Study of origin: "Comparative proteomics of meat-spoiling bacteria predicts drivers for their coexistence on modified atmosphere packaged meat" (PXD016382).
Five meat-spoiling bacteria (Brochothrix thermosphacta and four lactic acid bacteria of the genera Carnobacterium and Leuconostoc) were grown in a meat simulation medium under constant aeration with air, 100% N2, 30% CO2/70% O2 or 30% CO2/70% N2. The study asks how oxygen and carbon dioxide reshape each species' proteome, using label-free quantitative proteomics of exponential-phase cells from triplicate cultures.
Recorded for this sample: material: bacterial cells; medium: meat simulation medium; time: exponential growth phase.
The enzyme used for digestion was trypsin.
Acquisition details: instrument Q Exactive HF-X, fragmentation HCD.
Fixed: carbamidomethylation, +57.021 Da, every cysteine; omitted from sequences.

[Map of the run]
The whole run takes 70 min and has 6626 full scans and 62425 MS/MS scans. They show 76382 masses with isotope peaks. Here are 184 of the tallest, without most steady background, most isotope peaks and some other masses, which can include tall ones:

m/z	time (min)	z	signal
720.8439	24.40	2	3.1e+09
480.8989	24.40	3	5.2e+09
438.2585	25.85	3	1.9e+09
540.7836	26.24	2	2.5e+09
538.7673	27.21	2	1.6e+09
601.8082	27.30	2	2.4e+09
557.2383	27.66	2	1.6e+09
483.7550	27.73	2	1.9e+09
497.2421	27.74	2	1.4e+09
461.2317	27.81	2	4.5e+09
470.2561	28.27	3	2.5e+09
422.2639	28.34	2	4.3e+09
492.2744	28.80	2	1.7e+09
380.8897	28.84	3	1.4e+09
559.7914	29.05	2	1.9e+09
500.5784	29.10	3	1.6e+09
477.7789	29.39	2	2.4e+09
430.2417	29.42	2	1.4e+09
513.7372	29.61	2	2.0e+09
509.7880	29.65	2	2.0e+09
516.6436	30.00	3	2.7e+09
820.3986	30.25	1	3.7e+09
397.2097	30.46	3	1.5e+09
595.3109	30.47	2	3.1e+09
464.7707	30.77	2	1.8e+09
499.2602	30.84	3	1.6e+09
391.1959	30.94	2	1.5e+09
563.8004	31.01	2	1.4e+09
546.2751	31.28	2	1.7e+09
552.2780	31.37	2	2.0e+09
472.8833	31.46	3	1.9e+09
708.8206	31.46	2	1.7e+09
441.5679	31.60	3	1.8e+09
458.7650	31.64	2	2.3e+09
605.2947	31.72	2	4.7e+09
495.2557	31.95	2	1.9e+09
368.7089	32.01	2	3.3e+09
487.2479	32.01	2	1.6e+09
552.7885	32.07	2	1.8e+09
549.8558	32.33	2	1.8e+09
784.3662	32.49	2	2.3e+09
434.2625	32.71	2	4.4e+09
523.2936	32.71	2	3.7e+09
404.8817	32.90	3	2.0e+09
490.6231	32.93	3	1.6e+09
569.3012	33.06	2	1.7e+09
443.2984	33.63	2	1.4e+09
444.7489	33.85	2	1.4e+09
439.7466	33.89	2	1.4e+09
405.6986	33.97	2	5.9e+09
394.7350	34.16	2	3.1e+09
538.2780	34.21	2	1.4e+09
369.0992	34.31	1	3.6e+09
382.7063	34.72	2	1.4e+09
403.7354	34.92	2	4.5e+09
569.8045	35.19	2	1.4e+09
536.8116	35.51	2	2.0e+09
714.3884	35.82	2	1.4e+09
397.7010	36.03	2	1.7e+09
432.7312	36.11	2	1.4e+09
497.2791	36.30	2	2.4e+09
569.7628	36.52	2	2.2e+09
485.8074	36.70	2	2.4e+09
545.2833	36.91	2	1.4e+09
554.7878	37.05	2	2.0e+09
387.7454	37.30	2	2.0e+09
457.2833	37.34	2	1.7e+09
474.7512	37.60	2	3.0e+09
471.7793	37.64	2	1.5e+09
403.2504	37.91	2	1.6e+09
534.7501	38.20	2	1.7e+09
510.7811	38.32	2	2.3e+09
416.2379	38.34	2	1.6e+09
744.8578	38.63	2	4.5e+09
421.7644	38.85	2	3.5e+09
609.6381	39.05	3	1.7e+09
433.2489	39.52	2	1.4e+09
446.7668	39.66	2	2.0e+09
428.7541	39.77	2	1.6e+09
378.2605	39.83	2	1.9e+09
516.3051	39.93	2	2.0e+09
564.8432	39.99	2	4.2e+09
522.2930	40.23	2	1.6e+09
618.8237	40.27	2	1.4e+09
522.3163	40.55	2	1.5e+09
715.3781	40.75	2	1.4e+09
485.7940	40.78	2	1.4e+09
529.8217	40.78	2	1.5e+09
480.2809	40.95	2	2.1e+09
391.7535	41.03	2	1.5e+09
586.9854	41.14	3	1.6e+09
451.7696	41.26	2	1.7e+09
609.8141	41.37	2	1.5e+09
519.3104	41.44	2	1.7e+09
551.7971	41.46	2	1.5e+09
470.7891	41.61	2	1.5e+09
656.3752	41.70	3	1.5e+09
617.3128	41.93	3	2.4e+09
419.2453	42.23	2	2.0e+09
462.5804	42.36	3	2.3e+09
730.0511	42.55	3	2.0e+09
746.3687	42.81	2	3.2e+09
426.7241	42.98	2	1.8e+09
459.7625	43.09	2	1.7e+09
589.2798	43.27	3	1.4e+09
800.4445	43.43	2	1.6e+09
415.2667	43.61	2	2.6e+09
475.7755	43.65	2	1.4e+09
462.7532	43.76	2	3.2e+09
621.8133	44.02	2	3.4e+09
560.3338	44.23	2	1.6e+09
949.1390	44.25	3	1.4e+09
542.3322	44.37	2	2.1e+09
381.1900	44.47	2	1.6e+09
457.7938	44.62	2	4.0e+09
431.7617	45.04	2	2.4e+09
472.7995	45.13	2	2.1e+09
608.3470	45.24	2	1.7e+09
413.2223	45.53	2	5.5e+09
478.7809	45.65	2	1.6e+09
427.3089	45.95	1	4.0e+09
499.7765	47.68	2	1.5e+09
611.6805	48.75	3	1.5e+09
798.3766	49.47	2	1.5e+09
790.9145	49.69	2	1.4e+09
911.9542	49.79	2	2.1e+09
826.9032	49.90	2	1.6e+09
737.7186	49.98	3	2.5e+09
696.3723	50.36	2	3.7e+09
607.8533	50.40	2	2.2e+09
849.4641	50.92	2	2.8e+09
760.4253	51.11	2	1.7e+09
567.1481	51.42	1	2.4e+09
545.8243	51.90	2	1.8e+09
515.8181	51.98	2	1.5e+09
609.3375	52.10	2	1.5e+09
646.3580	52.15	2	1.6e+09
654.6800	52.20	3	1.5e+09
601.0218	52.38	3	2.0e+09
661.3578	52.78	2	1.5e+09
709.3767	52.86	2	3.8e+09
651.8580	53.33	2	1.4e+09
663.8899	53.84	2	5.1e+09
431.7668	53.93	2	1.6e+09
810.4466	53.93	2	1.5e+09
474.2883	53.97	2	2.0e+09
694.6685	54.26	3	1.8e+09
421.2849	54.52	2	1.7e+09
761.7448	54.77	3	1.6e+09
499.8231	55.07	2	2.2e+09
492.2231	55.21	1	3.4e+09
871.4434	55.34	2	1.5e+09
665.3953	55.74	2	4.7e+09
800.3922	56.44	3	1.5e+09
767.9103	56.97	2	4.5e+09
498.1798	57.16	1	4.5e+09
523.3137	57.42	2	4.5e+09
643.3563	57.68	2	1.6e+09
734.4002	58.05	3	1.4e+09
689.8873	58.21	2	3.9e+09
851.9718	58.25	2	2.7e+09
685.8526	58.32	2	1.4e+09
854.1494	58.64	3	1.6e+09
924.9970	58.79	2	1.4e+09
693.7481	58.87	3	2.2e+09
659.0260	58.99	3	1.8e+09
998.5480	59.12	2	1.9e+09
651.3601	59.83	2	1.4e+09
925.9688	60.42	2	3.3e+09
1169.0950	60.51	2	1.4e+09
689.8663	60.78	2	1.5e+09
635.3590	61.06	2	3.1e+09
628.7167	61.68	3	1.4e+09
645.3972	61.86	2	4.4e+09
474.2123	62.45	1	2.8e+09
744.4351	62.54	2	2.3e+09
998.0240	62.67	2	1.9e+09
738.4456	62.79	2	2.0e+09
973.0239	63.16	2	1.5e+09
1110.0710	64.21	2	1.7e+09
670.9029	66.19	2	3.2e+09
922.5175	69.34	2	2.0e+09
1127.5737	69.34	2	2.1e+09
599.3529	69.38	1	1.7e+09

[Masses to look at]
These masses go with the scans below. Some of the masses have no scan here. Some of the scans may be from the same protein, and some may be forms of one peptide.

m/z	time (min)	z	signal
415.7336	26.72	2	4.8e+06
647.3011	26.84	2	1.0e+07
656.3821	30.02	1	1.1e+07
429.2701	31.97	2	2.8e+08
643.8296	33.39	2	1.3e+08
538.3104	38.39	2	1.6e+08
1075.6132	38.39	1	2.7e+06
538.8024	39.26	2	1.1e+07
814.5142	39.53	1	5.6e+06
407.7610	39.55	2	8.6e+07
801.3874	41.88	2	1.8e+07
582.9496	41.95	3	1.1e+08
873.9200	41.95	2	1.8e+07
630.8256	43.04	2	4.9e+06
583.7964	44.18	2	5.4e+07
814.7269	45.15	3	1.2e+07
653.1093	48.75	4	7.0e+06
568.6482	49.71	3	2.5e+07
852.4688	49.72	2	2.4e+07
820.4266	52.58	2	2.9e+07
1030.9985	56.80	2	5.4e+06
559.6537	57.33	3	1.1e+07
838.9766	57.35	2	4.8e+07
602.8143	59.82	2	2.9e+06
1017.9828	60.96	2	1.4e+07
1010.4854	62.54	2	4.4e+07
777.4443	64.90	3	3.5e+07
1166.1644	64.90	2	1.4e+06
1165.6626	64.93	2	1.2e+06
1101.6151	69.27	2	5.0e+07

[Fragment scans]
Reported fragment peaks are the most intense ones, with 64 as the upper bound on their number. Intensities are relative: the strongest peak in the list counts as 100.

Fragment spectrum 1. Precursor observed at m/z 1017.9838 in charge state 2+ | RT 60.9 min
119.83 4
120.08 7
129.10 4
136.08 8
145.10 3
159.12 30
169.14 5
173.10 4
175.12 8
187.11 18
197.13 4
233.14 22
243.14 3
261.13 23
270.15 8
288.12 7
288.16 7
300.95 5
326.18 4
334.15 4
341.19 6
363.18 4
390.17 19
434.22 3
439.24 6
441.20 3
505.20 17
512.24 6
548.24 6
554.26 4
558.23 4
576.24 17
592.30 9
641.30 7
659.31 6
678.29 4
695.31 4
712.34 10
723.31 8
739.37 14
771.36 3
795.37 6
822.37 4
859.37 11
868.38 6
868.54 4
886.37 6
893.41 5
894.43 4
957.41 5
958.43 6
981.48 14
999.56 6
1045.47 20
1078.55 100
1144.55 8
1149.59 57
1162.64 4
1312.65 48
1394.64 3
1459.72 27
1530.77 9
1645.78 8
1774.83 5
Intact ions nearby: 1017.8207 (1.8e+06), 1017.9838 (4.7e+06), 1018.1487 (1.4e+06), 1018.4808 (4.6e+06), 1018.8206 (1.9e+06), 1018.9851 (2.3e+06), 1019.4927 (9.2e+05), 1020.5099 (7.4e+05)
Assigned peaks:
y1 175.12
y3 363.18
y4 434.22
y6 592.30
y7 739.37
y9 981.48
y10 1078.55
y11 1149.59
y12 1312.65
y13 1459.72
y14 1530.77
y15 1645.78
y16 1774.83
b2 261.13
b3 390.17
b4 505.20
b5 576.24
b6 723.31
b7 886.37
b8 957.41
b2-CH4SO 197.13
b3-CH4SO 326.18
b4-CH4SO 441.20
b5-CH4SO 512.24
b5-H2O 558.23
b6-CH4SO 659.31
b7-CH4SO 822.37
b7-H2O 868.38
b8-CH4SO 893.41
a2 233.14
a5 548.24
a6 695.31
internal TA-CO 145.10
internal TA 173.10
internal LE 243.14
F immonium 120.08
Y immonium 136.08
Interpretation: M[Oxidation]LEDAFYAPLEFGTAGMR (0.99)
From: Phosphoglucomutase (RAK27_08770, A0AAW9K4Y3)
Looks chimeric with: SVTADTGM[Oxidation]DVLTHAIESYVSVM[Oxidation]ASDYTR, 3+, precursor 1017.82. Ions: b2 187.11, b3 288.16, y4 554.26, y5 641.30, y6 712.34, y7 859.37, y9 1045.47, y10 1144.55, y12 1394.64

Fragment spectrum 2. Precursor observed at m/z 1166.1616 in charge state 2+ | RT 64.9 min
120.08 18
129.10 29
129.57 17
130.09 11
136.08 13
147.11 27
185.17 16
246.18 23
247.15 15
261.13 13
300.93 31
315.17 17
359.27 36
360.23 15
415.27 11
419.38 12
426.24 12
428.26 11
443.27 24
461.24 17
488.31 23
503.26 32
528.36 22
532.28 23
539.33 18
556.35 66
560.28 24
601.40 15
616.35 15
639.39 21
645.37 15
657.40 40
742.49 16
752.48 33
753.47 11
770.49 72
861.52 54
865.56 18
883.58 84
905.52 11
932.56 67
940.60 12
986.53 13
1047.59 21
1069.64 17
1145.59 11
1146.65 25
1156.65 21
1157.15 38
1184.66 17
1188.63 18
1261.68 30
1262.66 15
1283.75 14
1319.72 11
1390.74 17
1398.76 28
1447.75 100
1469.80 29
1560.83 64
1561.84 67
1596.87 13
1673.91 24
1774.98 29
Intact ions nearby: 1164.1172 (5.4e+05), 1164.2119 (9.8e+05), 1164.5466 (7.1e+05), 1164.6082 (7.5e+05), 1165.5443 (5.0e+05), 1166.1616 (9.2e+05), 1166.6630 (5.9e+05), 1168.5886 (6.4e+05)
Assigned peaks:
y1 147.11
y2 246.18
y3 359.27
y4 488.31
y5 601.40
y7 861.52
y8 932.56
y9 1047.59
y10 1146.65
y11 1261.68
y12 1390.74
y13 1447.75
y14 1560.83
y15 1673.91
y16 1774.98
b4 443.27
b5 556.35
b6 657.40
b7 770.49
b8 883.58
b9 940.60
b10 1069.64
b11 1184.66
b12 1283.75
b13 1398.76
b14 1469.80
b18++ 986.53
y1-H2O 129.10
y1-NH3 130.09
b4-NH3 426.24
b5-NH3 539.33
b6-H2O 639.39
b7-H2O 752.48
b7-NH3 753.47
b8-H2O 865.56
a4 415.27
a5 528.36
a7 742.49
p-H2O++ 1156.65
p-NH3++ 1157.15
internal PY 261.13
internal SNL 315.17
internal PYLE 503.26
internal PYLEL 616.35
Y immonium 136.08
y14 isotope 1561.84
Interpretation: KSNLLTILGEDVDAPYLELVK at M+1 (0.99)
From: Phosphoglucomutase (RAK27_08770, A0AAW9K4Y3)

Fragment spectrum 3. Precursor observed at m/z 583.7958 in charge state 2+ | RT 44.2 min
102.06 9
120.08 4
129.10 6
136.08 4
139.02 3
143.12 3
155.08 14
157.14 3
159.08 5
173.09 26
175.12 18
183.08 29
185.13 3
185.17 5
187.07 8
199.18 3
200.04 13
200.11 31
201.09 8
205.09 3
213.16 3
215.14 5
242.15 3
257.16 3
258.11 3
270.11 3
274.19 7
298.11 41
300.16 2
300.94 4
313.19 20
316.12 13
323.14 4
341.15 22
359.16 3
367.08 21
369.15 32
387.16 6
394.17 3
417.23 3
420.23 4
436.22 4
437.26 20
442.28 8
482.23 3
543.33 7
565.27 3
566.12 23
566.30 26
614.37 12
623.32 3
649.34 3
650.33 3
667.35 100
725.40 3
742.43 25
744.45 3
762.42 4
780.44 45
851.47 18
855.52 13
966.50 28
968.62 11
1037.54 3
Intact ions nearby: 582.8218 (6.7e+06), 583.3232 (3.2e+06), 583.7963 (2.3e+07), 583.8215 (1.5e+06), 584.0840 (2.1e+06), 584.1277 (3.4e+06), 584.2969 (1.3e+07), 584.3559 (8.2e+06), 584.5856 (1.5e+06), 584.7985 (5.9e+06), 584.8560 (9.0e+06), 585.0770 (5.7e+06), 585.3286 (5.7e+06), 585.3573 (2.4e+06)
Assigned peaks:
y1 175.12
y2 274.19
y3 437.26
y4 566.30
y5 667.35
y6 780.44
y7 851.47
y8 966.50
y9 1037.54
b2 201.09
b3 316.12
b4 387.16
y2-NH3 257.16
y3-NH3 420.23
y5-H2O 649.34
y5-NH3 650.33
y6-H2O 762.42
y7-H2O++ 417.23
b2-H2O 183.08
b3-H2O 298.11
b4-H2O 369.15
b5-H2O 482.23
a1 102.06
a2 173.09
a4 359.16
internal AL-CO 157.14
internal AD-CO 159.08
internal AL 185.13
internal AD 187.07
internal LT 215.14
internal ADA 258.11
internal DAL 300.16
internal TEY 394.17
Y immonium 136.08
Interpretation: EADALTEYVR (0.99)
From: Phosphoglucomutase (RAK27_08770, A0AAW9K4Y3)

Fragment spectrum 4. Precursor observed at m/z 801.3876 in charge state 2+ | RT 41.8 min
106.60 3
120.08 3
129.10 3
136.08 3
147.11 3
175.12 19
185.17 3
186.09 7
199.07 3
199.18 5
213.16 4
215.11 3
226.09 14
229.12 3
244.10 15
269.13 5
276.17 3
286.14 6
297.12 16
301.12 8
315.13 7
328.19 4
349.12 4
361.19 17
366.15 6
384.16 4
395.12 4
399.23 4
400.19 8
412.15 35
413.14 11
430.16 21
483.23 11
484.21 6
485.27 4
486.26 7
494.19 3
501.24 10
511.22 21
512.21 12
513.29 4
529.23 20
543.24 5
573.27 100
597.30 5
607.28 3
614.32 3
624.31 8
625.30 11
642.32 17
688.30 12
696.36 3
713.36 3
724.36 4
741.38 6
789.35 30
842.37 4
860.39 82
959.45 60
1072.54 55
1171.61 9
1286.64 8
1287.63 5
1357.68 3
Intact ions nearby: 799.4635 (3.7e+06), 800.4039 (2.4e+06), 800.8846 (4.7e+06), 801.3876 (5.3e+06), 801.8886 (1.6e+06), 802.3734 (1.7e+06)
Assigned peaks:
y1 175.12
y3 361.19
y5 573.27
y6 688.30
y7 789.35
y8 860.39
y9 959.45
y10 1072.54
y11 1171.61
y12 1286.64
y13 1357.68
b2 244.10
b3 315.13
b4 430.16
b5 529.23
b6 642.32
b7 741.38
y8-H2O 842.37
b2-H2O 226.09
b3-H2O 297.12
b4-H2O 412.15
b5-H2O 511.22
b5-NH3 512.21
b6-H2O 624.31
b6-NH3 625.30
b7-NH3 724.36
a5 501.24
a6 614.32
internal VL-CO 185.17
internal NA 186.09
internal VL 213.16
internal DV 215.11
internal ADV 286.14
internal NAD 301.12
internal DVL 328.19
internal ADVL 399.23
internal NADV 400.19
Interpretation: ENADVLVATDPDADR at M+1 (0.99)
From: Phosphoglucomutase (RAK27_08770, A0AAW9K4Y3)

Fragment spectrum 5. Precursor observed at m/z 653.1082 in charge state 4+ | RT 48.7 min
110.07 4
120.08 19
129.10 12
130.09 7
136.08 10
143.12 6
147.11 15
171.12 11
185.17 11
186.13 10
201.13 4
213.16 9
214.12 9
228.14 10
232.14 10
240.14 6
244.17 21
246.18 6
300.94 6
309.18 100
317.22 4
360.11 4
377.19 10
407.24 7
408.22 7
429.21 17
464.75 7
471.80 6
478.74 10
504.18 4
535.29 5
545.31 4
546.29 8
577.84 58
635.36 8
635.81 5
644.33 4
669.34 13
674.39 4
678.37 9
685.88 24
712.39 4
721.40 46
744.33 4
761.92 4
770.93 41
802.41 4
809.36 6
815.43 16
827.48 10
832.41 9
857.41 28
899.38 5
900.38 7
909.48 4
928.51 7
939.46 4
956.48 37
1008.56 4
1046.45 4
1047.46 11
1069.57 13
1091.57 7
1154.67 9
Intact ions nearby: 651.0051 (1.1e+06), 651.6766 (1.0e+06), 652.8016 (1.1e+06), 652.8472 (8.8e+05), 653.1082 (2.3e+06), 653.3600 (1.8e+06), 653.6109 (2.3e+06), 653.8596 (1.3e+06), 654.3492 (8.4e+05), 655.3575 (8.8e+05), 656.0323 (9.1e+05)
Assigned peaks:
y1 147.11
y2 246.18
y3 317.22
y5++ 244.17
y9++ 471.80
y11 1154.67
y11++ 577.84
y13++ 685.88
y14++ 721.40
y15++ 770.93
y16++ 827.48
b2 171.12
b8 857.41
b8++ 429.21
b9 956.48
b9++ 478.74
b10 1069.57
b10++ 535.29
y1-H2O 129.10
y1-NH3 130.09
y14-H2O++ 712.39
y15-H2O++ 761.92
b9-NH3 939.46
a2 143.12
internal VL-CO 185.17
internal VL 213.16
Interpretation: LGEKENADVLVATDPDADRLGIAVK (0.99)
From: Phosphoglucomutase (RAK27_08770, A0AAW9K4Y3)
Looks chimeric with: NVYIHAFLDGR, 2+, precursor 652.85. Ions: b2 214.12, y2 232.14, b3 377.19, y6 678.37, y7 815.43, y8 928.51, y9 1091.57

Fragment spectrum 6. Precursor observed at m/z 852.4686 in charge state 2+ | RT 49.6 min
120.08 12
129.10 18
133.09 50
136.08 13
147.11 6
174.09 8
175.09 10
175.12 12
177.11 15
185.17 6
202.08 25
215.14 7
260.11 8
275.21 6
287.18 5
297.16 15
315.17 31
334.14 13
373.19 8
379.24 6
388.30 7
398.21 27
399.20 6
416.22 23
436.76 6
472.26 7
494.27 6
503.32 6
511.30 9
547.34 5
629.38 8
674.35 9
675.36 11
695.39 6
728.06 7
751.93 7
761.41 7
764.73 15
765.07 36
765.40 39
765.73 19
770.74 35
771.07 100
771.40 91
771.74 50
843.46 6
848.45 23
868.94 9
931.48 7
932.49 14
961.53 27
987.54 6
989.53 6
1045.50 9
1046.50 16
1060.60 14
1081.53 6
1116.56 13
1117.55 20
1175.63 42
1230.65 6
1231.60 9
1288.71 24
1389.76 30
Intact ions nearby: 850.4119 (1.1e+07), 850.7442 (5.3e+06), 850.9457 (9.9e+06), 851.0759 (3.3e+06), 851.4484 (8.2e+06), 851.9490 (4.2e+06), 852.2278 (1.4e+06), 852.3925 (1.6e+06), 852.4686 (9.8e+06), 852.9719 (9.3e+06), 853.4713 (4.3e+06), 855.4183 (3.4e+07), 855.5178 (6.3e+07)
Assigned peaks:
y1 147.11
y2 275.21
y3 388.30
y4 503.32
y6 761.41
y7 848.45
y8 961.53
y9 1060.60
y10 1175.63
y11 1288.71
y12 1389.76
y12++ 695.39
y13++ 751.93
b2 202.08
b3 315.17
b4 416.22
y1-H2O 129.10
b3-H2O 297.16
b4-H2O 398.21
b5-H2O 511.30
a2 174.09
a3 287.18
p-H2O++ 843.46
Interpretation: NSLTIDVLSEEDLKK (0.99)
From: Phosphoglucomutase (RAK27_08770, A0AAW9K4Y3)

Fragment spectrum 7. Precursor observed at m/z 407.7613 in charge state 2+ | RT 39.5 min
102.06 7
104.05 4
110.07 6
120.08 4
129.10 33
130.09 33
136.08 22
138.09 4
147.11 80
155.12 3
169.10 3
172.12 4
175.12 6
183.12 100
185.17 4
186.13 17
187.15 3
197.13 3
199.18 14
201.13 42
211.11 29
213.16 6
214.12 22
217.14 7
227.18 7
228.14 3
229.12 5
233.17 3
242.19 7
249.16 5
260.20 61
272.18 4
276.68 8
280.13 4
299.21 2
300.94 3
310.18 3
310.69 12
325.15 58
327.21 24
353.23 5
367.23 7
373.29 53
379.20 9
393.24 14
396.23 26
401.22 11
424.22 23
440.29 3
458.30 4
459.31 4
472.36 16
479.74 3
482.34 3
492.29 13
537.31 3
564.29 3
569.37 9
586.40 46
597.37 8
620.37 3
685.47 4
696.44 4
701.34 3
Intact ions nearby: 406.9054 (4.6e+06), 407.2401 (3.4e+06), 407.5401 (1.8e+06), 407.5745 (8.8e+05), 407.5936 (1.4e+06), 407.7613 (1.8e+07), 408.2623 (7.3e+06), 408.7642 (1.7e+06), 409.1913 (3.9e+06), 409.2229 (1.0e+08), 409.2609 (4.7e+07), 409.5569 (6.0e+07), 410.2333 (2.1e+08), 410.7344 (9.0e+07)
Assigned peaks:
y1 147.11
y2 260.20
y3 373.29
y4 472.36
y5 586.40
y6 685.47
b2 229.12
y1-H2O 129.10
y1-NH3 130.09
y2-H2O 242.19
y5-NH3 569.37
b2-H2O 211.11
b3-H2O 325.15
b4-H2O 424.22
b5-H2O 537.31
a1 102.06
a2 201.13
internal VI-CO 185.17
internal VN-CO 186.13
internal II-CO 199.18
internal VI 213.16
internal VN 214.12
internal II 227.18
internal NVI 327.21
internal NVII 440.29
Interpretation: EVNVIIK (0.99)
From: Translation initiation factor IF-2 (infB, A0AAW9JZQ6)

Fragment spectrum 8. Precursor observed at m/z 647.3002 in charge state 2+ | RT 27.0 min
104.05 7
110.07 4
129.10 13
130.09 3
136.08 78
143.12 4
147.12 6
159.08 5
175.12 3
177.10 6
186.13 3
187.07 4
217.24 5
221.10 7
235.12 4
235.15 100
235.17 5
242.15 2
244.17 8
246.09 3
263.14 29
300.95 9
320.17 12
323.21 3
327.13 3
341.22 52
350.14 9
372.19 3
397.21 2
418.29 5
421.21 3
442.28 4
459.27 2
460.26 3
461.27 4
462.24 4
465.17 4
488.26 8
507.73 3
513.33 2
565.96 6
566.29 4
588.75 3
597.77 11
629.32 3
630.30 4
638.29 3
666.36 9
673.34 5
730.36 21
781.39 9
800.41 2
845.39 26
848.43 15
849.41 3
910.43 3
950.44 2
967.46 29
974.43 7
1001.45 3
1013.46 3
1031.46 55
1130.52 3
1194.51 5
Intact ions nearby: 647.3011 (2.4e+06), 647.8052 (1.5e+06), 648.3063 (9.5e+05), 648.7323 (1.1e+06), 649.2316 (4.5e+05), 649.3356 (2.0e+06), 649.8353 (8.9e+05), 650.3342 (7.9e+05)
Assigned peaks:
y1 147.12
y2 244.17
y3 341.22
y4 488.26
y6 673.34
y7 730.36
y8 845.39
y9 974.43
y10 1031.46
y11 1194.51
y11++ 597.77
b2 263.14
b3 320.17
y1-H2O 129.10
y1-NH3 130.09
y3-H2O 323.21
y7-CH4SO 666.36
y8-CH4SO 781.39
y9-CH4SO 910.43
y10-CH4SO 967.46
y10-H2O 1013.46
a2 235.15
p-H2O++ 638.29
internal GE-CO 159.08
internal GE 187.07
internal YG 221.10
internal YGE 350.14
internal YGED 465.17
M immonium 104.05
Y immonium 136.08
Interpretation: VYGEDGGQM[Oxidation]PPK (0.99)
From: Phosphoglucomutase (RAK27_08770, A0AAW9K4Y3)

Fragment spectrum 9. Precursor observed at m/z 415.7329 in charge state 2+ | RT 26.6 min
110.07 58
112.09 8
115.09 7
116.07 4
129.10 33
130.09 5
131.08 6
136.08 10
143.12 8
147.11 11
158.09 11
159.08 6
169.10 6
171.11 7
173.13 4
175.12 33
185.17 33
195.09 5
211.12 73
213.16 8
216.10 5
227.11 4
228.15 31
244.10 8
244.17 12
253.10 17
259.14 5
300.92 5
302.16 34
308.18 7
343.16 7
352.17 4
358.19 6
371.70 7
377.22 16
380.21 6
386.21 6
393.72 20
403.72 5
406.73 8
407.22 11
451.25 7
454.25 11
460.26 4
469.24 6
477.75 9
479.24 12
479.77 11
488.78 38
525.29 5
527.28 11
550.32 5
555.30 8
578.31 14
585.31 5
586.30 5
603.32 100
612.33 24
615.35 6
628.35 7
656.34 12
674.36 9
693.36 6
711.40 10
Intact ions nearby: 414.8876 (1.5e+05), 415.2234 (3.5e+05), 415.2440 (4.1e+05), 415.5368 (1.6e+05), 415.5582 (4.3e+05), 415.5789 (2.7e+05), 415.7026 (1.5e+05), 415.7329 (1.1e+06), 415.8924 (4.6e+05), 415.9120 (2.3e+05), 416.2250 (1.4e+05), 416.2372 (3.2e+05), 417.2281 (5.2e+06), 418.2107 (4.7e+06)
Assigned peaks:
y1 175.12
y5 603.32
y5++ 302.16
y6 674.36
b2 228.15
b6 656.34
y1-NH3 158.09
y5-H2O 585.31
y5-NH3 586.30
b2-NH3 211.12
a6 628.35
p-H2O++ 406.73
p-NH3++ 407.22
R-NH3 immonium 112.09
Interpretation: RAAVEQ[Deamidated]R (0.70); REAVAER (0.20); something else (0.10)
The evidence is split between these peptides.
From: Translation initiation factor IF-2 (infB, A0AAW9JZQ6), if the peptide is right

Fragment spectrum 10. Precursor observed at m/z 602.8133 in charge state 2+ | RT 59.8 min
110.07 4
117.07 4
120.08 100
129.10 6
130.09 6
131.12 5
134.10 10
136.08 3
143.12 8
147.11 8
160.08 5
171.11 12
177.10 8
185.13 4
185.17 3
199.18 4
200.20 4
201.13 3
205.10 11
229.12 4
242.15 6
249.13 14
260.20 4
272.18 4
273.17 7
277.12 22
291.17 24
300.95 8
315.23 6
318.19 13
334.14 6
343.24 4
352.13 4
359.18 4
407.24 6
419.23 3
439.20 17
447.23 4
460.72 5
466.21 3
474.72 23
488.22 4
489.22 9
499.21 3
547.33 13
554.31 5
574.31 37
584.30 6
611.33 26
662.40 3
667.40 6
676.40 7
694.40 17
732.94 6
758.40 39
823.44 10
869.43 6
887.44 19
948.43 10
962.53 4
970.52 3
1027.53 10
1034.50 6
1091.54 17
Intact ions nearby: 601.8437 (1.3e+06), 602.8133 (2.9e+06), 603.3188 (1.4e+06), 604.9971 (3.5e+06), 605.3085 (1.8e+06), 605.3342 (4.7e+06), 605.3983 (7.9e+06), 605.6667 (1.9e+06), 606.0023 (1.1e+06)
Assigned peaks:
y1 147.11
y2 260.20
y3 407.24
y4 554.31
y5 611.33
y6 758.40
y7 887.44
y9 1091.54
b2 171.11
b3 318.19
b4 447.23
y1-H2O 129.10
y1-NH3 130.09
y3-CH4SO 343.24
y5-CH4SO 547.33
y6-CH4SO 694.40
y7-CH4SO 823.44
y7-H2O 869.43
y8-CH4SO 970.52
y9-CH4SO 1027.53
a2 143.12
a4 419.23
internal GF-CO 177.10
internal GF 205.10
internal FE-CO 249.13
internal FE 277.12
internal GFE 334.14
internal FGFM[Oxidation] 499.21
F immonium 120.08
Interpretation: LGFEFGFM[Oxidation]IK (0.99)
From: Translation initiation factor IF-2 (infB, A0AAW9JZQ6)

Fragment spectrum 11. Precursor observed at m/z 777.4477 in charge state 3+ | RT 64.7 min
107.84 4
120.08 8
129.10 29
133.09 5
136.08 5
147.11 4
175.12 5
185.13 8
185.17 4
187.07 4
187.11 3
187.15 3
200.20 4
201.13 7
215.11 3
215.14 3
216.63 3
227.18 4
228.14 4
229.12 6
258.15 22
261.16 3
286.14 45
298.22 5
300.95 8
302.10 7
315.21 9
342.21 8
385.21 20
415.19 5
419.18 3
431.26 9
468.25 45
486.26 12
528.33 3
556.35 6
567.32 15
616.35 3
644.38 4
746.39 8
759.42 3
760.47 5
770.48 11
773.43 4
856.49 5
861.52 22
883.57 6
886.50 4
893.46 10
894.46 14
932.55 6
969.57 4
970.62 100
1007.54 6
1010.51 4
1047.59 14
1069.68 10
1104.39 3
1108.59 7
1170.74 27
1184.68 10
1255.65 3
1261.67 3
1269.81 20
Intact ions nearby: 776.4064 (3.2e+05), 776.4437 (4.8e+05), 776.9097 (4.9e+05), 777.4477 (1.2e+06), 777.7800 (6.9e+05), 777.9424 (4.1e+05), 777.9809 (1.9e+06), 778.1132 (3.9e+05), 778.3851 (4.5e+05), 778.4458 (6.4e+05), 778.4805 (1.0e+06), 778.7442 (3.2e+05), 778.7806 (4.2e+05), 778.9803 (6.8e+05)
Assigned peaks:
y1 147.11
y7 861.52
y7++ 431.26
y8 932.55
y9 1047.59
y11 1261.67
b5 556.35
b7 770.48
b8 883.57
b11 1184.68
y1-H2O 129.10
Y immonium 136.08
Interpretation: KSNLLTILGEDVDAPYLELVK (0.90)
From: Phosphoglucomutase (RAK27_08770, A0AAW9K4Y3)

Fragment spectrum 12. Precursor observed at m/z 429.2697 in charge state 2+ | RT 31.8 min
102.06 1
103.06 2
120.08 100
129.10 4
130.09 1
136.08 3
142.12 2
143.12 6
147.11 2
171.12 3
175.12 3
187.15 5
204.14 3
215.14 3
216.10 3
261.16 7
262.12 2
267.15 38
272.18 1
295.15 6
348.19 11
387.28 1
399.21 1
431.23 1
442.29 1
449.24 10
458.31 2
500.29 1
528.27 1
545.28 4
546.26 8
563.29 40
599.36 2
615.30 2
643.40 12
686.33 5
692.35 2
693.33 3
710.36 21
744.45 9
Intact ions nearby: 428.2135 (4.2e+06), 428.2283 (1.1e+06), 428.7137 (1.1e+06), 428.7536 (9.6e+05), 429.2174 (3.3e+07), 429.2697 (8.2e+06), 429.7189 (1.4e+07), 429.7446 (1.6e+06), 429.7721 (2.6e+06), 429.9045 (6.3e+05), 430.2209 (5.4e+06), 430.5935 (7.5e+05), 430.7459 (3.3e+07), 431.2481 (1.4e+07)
Assigned peaks:
y1 175.12
y3 387.28
y4 458.31
y6 643.40
y7 744.45
b2 215.14
a2 187.15
Interpretation: ITGQAIVR (0.90)
From: Translation initiation factor IF-2 (infB, A0AAW9JZQ6)
Looks chimeric with: FFNTSGGK, 2+, precursor 429.22. Ions: y1 147.11, y2 204.14, y3 261.16, b2 295.15, y4 348.19, y5 449.24, y6 563.29, y7 710.36

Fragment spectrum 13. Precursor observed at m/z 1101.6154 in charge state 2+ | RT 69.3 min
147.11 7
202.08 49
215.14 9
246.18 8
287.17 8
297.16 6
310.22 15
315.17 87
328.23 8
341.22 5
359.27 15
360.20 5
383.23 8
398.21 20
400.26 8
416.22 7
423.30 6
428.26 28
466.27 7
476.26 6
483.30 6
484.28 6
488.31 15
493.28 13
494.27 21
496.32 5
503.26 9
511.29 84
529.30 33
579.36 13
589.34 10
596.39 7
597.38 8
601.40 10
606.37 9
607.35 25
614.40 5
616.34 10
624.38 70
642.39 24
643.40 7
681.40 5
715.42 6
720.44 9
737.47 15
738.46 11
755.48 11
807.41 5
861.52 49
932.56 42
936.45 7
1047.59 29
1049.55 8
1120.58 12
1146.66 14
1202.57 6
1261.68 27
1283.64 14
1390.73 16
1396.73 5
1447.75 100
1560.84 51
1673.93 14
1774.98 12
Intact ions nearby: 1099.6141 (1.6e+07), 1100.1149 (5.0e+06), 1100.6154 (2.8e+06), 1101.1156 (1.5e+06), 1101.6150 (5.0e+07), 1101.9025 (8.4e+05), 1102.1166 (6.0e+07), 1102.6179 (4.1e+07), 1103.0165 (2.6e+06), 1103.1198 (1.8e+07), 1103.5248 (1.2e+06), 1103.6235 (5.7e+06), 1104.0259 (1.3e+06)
Compared with scan 11, this peptide measures about 128.11 Da lighter. Shared peaks include that scan's y1, y7, y8, y9 and y11. Shifted by that mass: that scan's b7 to 642.39 (b6 here), b8 to 755.48 (b7 here).
Assigned peaks:
y1 147.11
y2 246.18
y3 359.27
y4 488.31
y5 601.40
y7 861.52
y8 932.56
y9 1047.59
y10 1146.66
y11 1261.68
y12 1390.73
y13 1447.75
y14 1560.84
y15 1673.93
y16 1774.98
b2 202.08
b3 315.17
b4 428.26
b5 529.30
b6 642.39
b7 755.48
b3-H2O 297.16
b5-H2O 511.29
b6-H2O 624.38
b7-H2O 737.47
a3 287.17
a4 400.26
internal LT 215.14
internal LLT-H2O 310.22
internal LLT 328.23
internal NLL 341.22
internal PYLE 503.26
internal PYLEL 616.34
internal PYLELV 715.42
Interpretation: SNLLTILGEDVDAPYLELVK (0.99)
From: Phosphoglucomutase (RAK27_08770, A0AAW9K4Y3)

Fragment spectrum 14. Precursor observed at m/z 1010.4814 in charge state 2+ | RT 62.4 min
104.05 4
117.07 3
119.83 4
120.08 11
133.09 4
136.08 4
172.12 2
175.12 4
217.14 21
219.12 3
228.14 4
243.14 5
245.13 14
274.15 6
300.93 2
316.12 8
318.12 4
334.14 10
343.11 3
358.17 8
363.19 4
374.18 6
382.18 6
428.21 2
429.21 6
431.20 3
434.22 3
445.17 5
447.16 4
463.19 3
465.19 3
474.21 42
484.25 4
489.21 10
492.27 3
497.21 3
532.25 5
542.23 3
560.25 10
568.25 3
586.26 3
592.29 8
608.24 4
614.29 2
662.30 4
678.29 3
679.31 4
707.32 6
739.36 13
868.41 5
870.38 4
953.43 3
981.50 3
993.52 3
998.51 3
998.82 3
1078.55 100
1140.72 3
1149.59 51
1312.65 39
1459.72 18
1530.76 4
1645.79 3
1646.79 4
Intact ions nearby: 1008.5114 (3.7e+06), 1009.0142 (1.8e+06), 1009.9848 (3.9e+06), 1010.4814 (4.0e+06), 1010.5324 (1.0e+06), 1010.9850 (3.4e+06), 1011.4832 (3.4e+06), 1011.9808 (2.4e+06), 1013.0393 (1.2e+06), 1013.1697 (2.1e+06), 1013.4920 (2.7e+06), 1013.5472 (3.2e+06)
Assigned peaks:
y1 175.12
y3 363.19
y4 434.22
y6 592.29
y7 739.36
y8 868.41
y9 981.50
y10 1078.55
y11 1149.59
y12 1312.65
y13 1459.72
y14 1530.76
y15 1645.79
b2 245.13
b3 374.18
b4 489.21
b5 560.25
b6 707.32
b7 870.38
b5-H2O 542.23
a2 217.14
a5 532.25
internal AF 219.12
internal LE 243.14
internal EDA 316.12
internal DAF 334.14
internal LED 358.17
internal AFY 382.18
internal LEDA 429.21
internal EDAF 463.19
internal DAFY 497.21
M immonium 104.05
F immonium 120.08
Y immonium 136.08
y15 isotope 1646.79
Interpretation: MLEDAFYAPLEFGTAGMR at M+1 (0.99)
From: Phosphoglucomutase (RAK27_08770, A0AAW9K4Y3)

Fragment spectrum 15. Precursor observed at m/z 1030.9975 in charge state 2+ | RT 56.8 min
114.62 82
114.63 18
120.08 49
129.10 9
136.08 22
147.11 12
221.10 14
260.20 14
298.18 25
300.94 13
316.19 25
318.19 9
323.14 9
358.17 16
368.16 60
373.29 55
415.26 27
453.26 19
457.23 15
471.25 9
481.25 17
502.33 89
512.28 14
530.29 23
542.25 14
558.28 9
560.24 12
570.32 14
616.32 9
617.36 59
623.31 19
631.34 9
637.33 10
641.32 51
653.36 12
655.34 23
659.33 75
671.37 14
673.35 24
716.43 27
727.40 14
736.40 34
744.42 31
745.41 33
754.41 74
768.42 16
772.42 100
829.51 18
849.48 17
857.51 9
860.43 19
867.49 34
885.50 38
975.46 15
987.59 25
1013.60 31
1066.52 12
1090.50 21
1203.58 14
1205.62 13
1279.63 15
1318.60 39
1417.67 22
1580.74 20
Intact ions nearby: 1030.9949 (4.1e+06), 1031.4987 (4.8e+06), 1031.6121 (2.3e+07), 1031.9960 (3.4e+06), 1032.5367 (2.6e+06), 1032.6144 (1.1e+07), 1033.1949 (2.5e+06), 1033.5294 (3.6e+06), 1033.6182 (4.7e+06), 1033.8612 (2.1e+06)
Assigned peaks: none
Interpretation: no confident match

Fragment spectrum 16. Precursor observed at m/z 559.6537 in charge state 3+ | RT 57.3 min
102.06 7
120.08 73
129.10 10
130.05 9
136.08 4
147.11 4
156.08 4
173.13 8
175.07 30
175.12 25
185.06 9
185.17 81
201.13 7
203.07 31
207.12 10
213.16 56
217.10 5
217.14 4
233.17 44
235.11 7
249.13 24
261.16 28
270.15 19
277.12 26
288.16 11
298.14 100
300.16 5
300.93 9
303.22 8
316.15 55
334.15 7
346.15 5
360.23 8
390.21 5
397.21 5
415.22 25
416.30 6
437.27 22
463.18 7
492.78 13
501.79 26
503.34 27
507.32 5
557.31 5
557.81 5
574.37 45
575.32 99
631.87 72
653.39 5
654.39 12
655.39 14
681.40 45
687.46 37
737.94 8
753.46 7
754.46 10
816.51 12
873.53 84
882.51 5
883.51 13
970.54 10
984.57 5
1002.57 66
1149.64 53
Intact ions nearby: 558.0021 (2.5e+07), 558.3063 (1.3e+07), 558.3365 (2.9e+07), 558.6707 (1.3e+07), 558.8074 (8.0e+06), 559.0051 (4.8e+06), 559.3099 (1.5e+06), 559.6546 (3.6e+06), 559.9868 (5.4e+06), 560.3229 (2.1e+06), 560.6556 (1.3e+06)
Assigned peaks:
y1 175.12
y2 303.22
y3 416.30
y4 503.34
y5 574.37
y6 687.46
y7 816.51
y8 873.53
y8++ 437.27
y9 1002.57
y9++ 501.79
y10 1149.64
y10++ 575.32
y11++ 631.87
y12++ 681.40
y13++ 737.94
b2 203.07
b3 316.15
b4 415.22
y9-H2O 984.57
y9-H2O++ 492.78
b2-H2O 185.06
b3-H2O 298.14
b4-H2O 397.21
a2 175.07
a3 288.16
internal SI-CO 173.13
internal IV-CO 185.17
internal SI 201.13
internal IV 213.16
internal IF-CO 233.17
internal FE-CO 249.13
internal IF 261.16
internal FE 277.12
internal GEL 300.16
internal FEG 334.15
internal VIF 360.23
internal IFE 390.21
internal FEGE 463.18
E immonium 102.06
F immonium 120.08
Interpretation: DSIVIFEGELASLKR (0.99)
From: Translation initiation factor IF-2 (infB, A0AAW9JZQ6)

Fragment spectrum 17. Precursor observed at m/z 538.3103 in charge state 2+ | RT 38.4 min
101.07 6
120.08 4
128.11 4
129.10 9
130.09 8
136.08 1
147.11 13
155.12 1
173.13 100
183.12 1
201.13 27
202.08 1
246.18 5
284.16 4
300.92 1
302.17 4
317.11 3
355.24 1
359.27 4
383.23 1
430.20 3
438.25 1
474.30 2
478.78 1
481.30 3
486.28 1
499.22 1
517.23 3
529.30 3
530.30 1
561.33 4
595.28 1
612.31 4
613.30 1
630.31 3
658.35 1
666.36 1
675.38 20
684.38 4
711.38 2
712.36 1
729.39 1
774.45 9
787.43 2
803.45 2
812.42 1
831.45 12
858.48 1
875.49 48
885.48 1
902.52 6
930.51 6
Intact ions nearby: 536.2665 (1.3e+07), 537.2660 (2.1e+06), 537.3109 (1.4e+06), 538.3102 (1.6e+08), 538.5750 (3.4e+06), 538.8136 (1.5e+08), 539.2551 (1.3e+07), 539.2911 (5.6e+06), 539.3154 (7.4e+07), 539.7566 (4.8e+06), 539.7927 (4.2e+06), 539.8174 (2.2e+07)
Assigned peaks:
y1 147.11
y2 246.18
y3 359.27
y4 474.30
y5 561.33
y6 675.38
y7 774.45
y8 875.49
y8++ 438.25
b2 201.13
b3 302.17
y1-H2O 129.10
y1-NH3 130.09
y6-NH3 658.35
y9-H2O++ 478.78
b2-H2O 183.12
b3-H2O 284.16
b4-H2O 383.23
b8-H2O 812.42
a2 173.13
p-H2O++ 529.30
internal NS 202.08
internal NSD 317.11
internal NSDL 430.20
Interpretation: TVTVNSDLVK (0.99)
From: Phosphoglucomutase (RAK27_08770, A0AAW9K4Y3)

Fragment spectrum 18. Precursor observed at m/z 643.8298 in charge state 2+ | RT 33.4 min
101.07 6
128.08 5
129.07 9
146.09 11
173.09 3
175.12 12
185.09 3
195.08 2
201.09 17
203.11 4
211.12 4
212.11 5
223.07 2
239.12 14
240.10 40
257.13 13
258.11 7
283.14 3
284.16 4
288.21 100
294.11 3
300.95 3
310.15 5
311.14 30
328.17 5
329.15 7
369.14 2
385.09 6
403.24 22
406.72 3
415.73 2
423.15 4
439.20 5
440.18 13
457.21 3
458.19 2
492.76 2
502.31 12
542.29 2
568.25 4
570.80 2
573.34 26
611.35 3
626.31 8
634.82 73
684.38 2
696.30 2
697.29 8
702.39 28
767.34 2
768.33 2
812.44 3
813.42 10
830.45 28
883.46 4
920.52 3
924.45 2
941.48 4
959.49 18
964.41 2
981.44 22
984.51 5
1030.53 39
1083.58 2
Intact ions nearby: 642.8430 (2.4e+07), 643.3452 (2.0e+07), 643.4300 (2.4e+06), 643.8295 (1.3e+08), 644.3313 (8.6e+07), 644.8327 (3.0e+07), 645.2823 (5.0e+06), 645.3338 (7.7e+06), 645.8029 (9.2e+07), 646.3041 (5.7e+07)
Assigned peaks:
y1 175.12
y2 288.21
y3 403.24
y4 502.31
y5 573.34
y6 702.39
y7 830.45
y7++ 415.73
y8 959.49
y9 1030.53
b2 257.13
b3 328.17
b4 457.21
y6-H2O 684.38
y7-H2O 812.44
y7-NH3 813.42
y7-H2O++ 406.72
y8-H2O 941.48
y10-H2O++ 570.80
b2-H2O 239.12
b2-NH3 240.10
b3-H2O 310.15
b3-NH3 311.14
b4-H2O 439.20
b4-NH3 440.18
b5-NH3 568.25
b6-H2O 696.30
b6-NH3 697.29
b7-H2O 767.34
b7-NH3 768.33
b9-H2O 981.44
a1 101.07
p-H2O++ 634.82
internal AE-CO 173.09
internal AE 201.09
internal EQ 258.11
internal QAE 329.15
internal AEQE 458.19
Interpretation: QQAEQEAVDIR (0.99)
From: Translation initiation factor IF-2 (infB, A0AAW9JZQ6)

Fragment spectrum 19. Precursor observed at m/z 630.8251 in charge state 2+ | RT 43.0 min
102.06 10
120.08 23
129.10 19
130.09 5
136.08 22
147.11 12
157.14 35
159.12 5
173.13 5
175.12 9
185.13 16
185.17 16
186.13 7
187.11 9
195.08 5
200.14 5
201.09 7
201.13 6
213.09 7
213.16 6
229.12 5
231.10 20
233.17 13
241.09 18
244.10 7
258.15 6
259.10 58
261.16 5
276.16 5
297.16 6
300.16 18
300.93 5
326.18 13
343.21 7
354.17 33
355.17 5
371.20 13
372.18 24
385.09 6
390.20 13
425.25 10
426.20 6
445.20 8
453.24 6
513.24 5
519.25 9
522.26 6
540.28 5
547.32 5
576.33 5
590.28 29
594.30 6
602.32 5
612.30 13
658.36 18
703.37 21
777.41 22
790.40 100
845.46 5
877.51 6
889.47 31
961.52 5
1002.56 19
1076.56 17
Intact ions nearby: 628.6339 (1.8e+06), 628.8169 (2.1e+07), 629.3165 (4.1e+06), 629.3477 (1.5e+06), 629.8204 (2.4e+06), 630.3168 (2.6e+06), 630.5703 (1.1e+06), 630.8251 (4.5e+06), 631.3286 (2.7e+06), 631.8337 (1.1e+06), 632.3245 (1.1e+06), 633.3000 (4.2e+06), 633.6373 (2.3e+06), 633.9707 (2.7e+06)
Assigned peaks:
y1 147.11
y2 276.16
y3 390.20
y4 519.25
y5 590.28
y6 703.37
y7 790.40
y8 889.47
y9 1002.56
b2 259.10
b3 372.18
y1-H2O 129.10
y1-NH3 130.09
y2-H2O 258.15
b2-H2O 241.09
b3-H2O 354.17
b4-H2O 453.24
b5-H2O 540.28
a1 102.06
a2 231.10
internal LA-CO 157.14
internal VS-CO 159.12
internal SL-CO 173.13
internal LA 185.13
internal LV-CO 185.17
internal VS 187.11
internal AE 201.09
internal SL 201.13
internal LV 213.16
internal EN 244.10
Interpretation: EELVSLAENEK (0.90)
From: Phosphoglucomutase (RAK27_08770, A0AAW9K4Y3)

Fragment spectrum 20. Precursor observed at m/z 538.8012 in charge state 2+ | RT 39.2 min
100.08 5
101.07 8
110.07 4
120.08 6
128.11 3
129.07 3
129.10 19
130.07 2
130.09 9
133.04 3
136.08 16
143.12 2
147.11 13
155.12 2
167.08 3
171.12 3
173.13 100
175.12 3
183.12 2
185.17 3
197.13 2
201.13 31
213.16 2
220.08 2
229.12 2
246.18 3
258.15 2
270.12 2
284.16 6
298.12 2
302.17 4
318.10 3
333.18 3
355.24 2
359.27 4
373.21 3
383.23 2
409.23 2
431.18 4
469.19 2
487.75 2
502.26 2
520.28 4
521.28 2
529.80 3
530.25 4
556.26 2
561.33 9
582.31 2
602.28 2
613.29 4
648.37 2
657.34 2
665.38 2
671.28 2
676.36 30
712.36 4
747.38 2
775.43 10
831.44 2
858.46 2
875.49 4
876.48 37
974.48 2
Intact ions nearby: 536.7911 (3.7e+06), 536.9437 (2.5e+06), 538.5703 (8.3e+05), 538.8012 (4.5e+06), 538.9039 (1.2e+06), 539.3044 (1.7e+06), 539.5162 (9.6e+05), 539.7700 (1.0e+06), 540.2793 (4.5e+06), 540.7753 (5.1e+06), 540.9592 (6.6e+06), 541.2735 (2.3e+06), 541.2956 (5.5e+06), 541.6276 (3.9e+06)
Against scan 17, this peptide measures about 0.98 Da heavier. Recurring here: scan 17's b2, b3, y1, y2, y3 and y5. Moved by the same mass: that scan's y6 to 676.36, y7 to 775.43, y8 to 876.48.
Assigned peaks:
y1 147.11
y2 246.18
y3 359.27
y5 561.33
y6 676.36
y7 775.43
y8 876.48
b2 201.13
b3 302.17
y1-H2O 129.10
y1-NH3 130.09
b2-H2O 183.12
b3-H2O 284.16
b4-H2O 383.23
a2 173.13
internal LV-CO 185.17
internal LV 213.16
internal DL 229.12
internal N[Deamidated]SD 318.10
internal N[Deamidated]SDL 431.18
Interpretation: TVTVN[Deamidated]SDLVK (0.99)
From: Phosphoglucomutase (RAK27_08770, A0AAW9K4Y3)

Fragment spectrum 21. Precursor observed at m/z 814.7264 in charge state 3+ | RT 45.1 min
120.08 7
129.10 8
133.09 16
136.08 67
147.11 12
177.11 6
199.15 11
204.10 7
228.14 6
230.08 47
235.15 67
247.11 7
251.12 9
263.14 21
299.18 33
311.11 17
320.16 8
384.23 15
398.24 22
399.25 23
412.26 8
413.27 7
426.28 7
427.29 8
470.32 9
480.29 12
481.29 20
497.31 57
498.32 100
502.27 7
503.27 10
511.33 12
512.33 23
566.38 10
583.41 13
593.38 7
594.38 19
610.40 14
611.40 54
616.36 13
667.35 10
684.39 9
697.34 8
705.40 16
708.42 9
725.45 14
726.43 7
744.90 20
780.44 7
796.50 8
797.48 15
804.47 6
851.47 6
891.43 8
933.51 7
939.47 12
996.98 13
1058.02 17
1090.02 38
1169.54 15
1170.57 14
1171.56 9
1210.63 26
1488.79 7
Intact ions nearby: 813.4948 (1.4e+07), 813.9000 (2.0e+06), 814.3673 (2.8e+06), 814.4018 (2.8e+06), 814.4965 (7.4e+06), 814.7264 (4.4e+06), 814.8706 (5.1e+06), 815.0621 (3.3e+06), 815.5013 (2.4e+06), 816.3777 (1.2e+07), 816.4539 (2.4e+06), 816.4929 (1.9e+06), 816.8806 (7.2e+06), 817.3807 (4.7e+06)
Assigned peaks:
y5 667.35
y7 851.47
y13 1488.79
y13++ 744.90
y17++ 939.47
y18++ 996.98
y20++ 1090.02
y21++ 1171.56
b2 263.14
b3 320.16
y20-CH4SO++ 1058.02
a2 235.15
Y immonium 136.08
Interpretation: VYGEDGGQM[Oxidation]PPKEADALTEYVR at M+1 (0.90)
From: Phosphoglucomutase (RAK27_08770, A0AAW9K4Y3)

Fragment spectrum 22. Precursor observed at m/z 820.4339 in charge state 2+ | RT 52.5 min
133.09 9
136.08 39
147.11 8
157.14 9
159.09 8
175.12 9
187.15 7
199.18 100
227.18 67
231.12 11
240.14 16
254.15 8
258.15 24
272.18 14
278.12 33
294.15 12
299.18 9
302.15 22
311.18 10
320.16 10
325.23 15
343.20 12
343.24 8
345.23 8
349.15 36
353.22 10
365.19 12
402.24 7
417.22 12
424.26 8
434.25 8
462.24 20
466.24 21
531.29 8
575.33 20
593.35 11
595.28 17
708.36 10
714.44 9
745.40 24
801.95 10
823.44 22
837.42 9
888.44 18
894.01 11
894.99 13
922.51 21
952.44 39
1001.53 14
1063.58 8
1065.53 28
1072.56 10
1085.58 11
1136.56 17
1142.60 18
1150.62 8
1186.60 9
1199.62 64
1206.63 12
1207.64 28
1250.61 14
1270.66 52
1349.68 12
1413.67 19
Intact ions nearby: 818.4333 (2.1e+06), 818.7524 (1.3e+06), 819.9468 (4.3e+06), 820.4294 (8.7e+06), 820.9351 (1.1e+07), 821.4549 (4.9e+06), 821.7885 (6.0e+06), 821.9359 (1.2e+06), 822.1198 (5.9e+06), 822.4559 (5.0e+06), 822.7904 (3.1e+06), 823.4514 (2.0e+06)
Assigned peaks:
y1 147.11
y2 294.15
y3 365.19
y4 466.24
y5 595.28
y6 708.36
y7 837.42
y8 952.44
y9 1065.53
y10 1136.56
y11 1250.61
y12 1413.67
b2 227.18
b5 575.33
y4-CH4SO 402.24
y5-CH4SO 531.29
y8-CH4SO 888.44
y9-CH4SO 1001.53
y10-CH4SO 1072.56
y11-CH4SO 1186.60
y12-CH4SO 1349.68
a2 199.18
internal NAI 299.18
internal YNA 349.15
internal IYNA 462.24
Y immonium 136.08
Interpretation: IIYNAIDEIETAM[Oxidation]K (0.90)
From: Translation initiation factor IF-2 (infB, A0AAW9JZQ6)
Looks chimeric with: VGTIAGGYVTEGFITR, 2+, precursor 820.95. Ions: y1 175.12, b3 258.15, y5 593.35, y7 823.44, y8 922.51, y9 1085.58, y10 1142.60, y11 1199.62, y12 1270.66

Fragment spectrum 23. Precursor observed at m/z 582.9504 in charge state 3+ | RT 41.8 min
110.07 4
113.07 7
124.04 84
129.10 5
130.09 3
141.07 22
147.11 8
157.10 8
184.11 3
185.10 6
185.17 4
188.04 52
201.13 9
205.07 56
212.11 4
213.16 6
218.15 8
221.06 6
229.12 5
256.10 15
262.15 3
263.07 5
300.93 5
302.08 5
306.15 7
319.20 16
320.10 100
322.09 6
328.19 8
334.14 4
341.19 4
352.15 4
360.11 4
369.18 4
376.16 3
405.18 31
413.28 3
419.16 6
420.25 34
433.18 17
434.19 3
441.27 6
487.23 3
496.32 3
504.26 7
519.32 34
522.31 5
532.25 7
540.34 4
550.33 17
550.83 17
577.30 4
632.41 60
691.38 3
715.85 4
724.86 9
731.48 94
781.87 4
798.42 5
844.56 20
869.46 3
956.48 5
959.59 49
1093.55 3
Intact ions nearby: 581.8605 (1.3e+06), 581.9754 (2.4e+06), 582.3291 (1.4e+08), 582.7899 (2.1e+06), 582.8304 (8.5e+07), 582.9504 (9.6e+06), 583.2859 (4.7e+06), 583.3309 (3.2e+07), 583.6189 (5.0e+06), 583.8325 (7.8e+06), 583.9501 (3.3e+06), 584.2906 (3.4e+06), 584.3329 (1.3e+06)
Assigned peaks:
y4 522.31
y6 798.42
y7 869.46
y8 956.48
y9 1093.55
y12++ 724.86
y13++ 781.87
b2 185.10
y12-H2O++ 715.85
a2 157.10
H immonium 110.07
Interpretation: SPNPEEHSAFEYAIR (0.90)
From: Phosphoglucomutase (RAK27_08770, A0AAW9K4Y3)
Looks chimeric with: GM[Oxidation]DIVIVTTAK, 2+, precursor 582.33. Ions: y1 147.11, b2 205.07, y2 218.15, y3 319.20, b3 320.10, y4 420.25, y5 519.32, b5 532.25, y6 632.41, y7 731.48, y8 844.56, y9 959.59

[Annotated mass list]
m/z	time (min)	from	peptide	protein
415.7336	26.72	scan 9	RAAVEQ[Deamidated]R (uncertain)	infB, if the peptide is right
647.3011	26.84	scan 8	VYGEDGGQM[Oxidation]PPK	Phosphoglucomutase (A0AAW9K4Y3)
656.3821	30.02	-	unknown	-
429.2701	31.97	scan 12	ITGQAIVR	infB
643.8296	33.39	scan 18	QQAEQEAVDIR	infB
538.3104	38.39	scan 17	TVTVNSDLVK	Phosphoglucomutase (A0AAW9K4Y3)
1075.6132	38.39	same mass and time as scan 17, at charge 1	TVTVNSDLVK	Phosphoglucomutase (A0AAW9K4Y3)
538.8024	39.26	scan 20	TVTVN[Deamidated]SDLVK	Phosphoglucomutase (A0AAW9K4Y3)
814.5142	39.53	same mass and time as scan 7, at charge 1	EVNVIIK	infB
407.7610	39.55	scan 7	EVNVIIK	infB
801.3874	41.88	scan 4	ENADVLVATDPDADR at M+1	Phosphoglucomutase (A0AAW9K4Y3)
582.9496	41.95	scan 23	SPNPEEHSAFEYAIR	Phosphoglucomutase (A0AAW9K4Y3)
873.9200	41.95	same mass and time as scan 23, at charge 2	SPNPEEHSAFEYAIR	Phosphoglucomutase (A0AAW9K4Y3)
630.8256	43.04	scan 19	EELVSLAENEK	Phosphoglucomutase (A0AAW9K4Y3)
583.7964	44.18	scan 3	EADALTEYVR	Phosphoglucomutase (A0AAW9K4Y3)
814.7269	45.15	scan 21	VYGEDGGQM[Oxidation]PPKEADALTEYVR at M+1	Phosphoglucomutase (A0AAW9K4Y3)
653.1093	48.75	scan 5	LGEKENADVLVATDPDADRLGIAVK	Phosphoglucomutase (A0AAW9K4Y3)
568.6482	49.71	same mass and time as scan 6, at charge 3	NSLTIDVLSEEDLKK	Phosphoglucomutase (A0AAW9K4Y3)
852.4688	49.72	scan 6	NSLTIDVLSEEDLKK	Phosphoglucomutase (A0AAW9K4Y3)
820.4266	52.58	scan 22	IIYNAIDEIETAM[Oxidation]K	infB
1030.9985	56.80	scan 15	unknown	-
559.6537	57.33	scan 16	DSIVIFEGELASLKR	infB
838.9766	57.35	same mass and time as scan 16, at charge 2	DSIVIFEGELASLKR	infB
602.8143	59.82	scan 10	LGFEFGFM[Oxidation]IK	infB
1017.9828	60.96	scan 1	M[Oxidation]LEDAFYAPLEFGTAGMR	Phosphoglucomutase (A0AAW9K4Y3)
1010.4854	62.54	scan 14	MLEDAFYAPLEFGTAGMR at M+1	Phosphoglucomutase (A0AAW9K4Y3)
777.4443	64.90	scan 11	KSNLLTILGEDVDAPYLELVK	Phosphoglucomutase (A0AAW9K4Y3)
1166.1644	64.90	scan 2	KSNLLTILGEDVDAPYLELVK at M+1	Phosphoglucomutase (A0AAW9K4Y3)
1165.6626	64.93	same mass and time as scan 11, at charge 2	KSNLLTILGEDVDAPYLELVK	Phosphoglucomutase (A0AAW9K4Y3)
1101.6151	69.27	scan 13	SNLLTILGEDVDAPYLELVK	Phosphoglucomutase (A0AAW9K4Y3)

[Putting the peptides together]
- Scans 1, 2, 3, 4, 5, 6, 8, 11, 13, 14, 17, 19, 20, 21 and 23: 12 peptides of Phosphoglucomutase (RAK27_08770, A0AAW9K4Y3). These scans cover residues 22-50, 157-178, 182-226 and 277-316 of its 575 residues.
- Scans 7, 10, 12, 16, 18 and 22: 6 peptides of Translation initiation factor IF-2 (infB, A0AAW9JZQ6). These scans cover residues 625-631, 693-703, 707-720, 731-738, 770-784 and 794-803 of its 825 residues. Scan 9 may belong here too.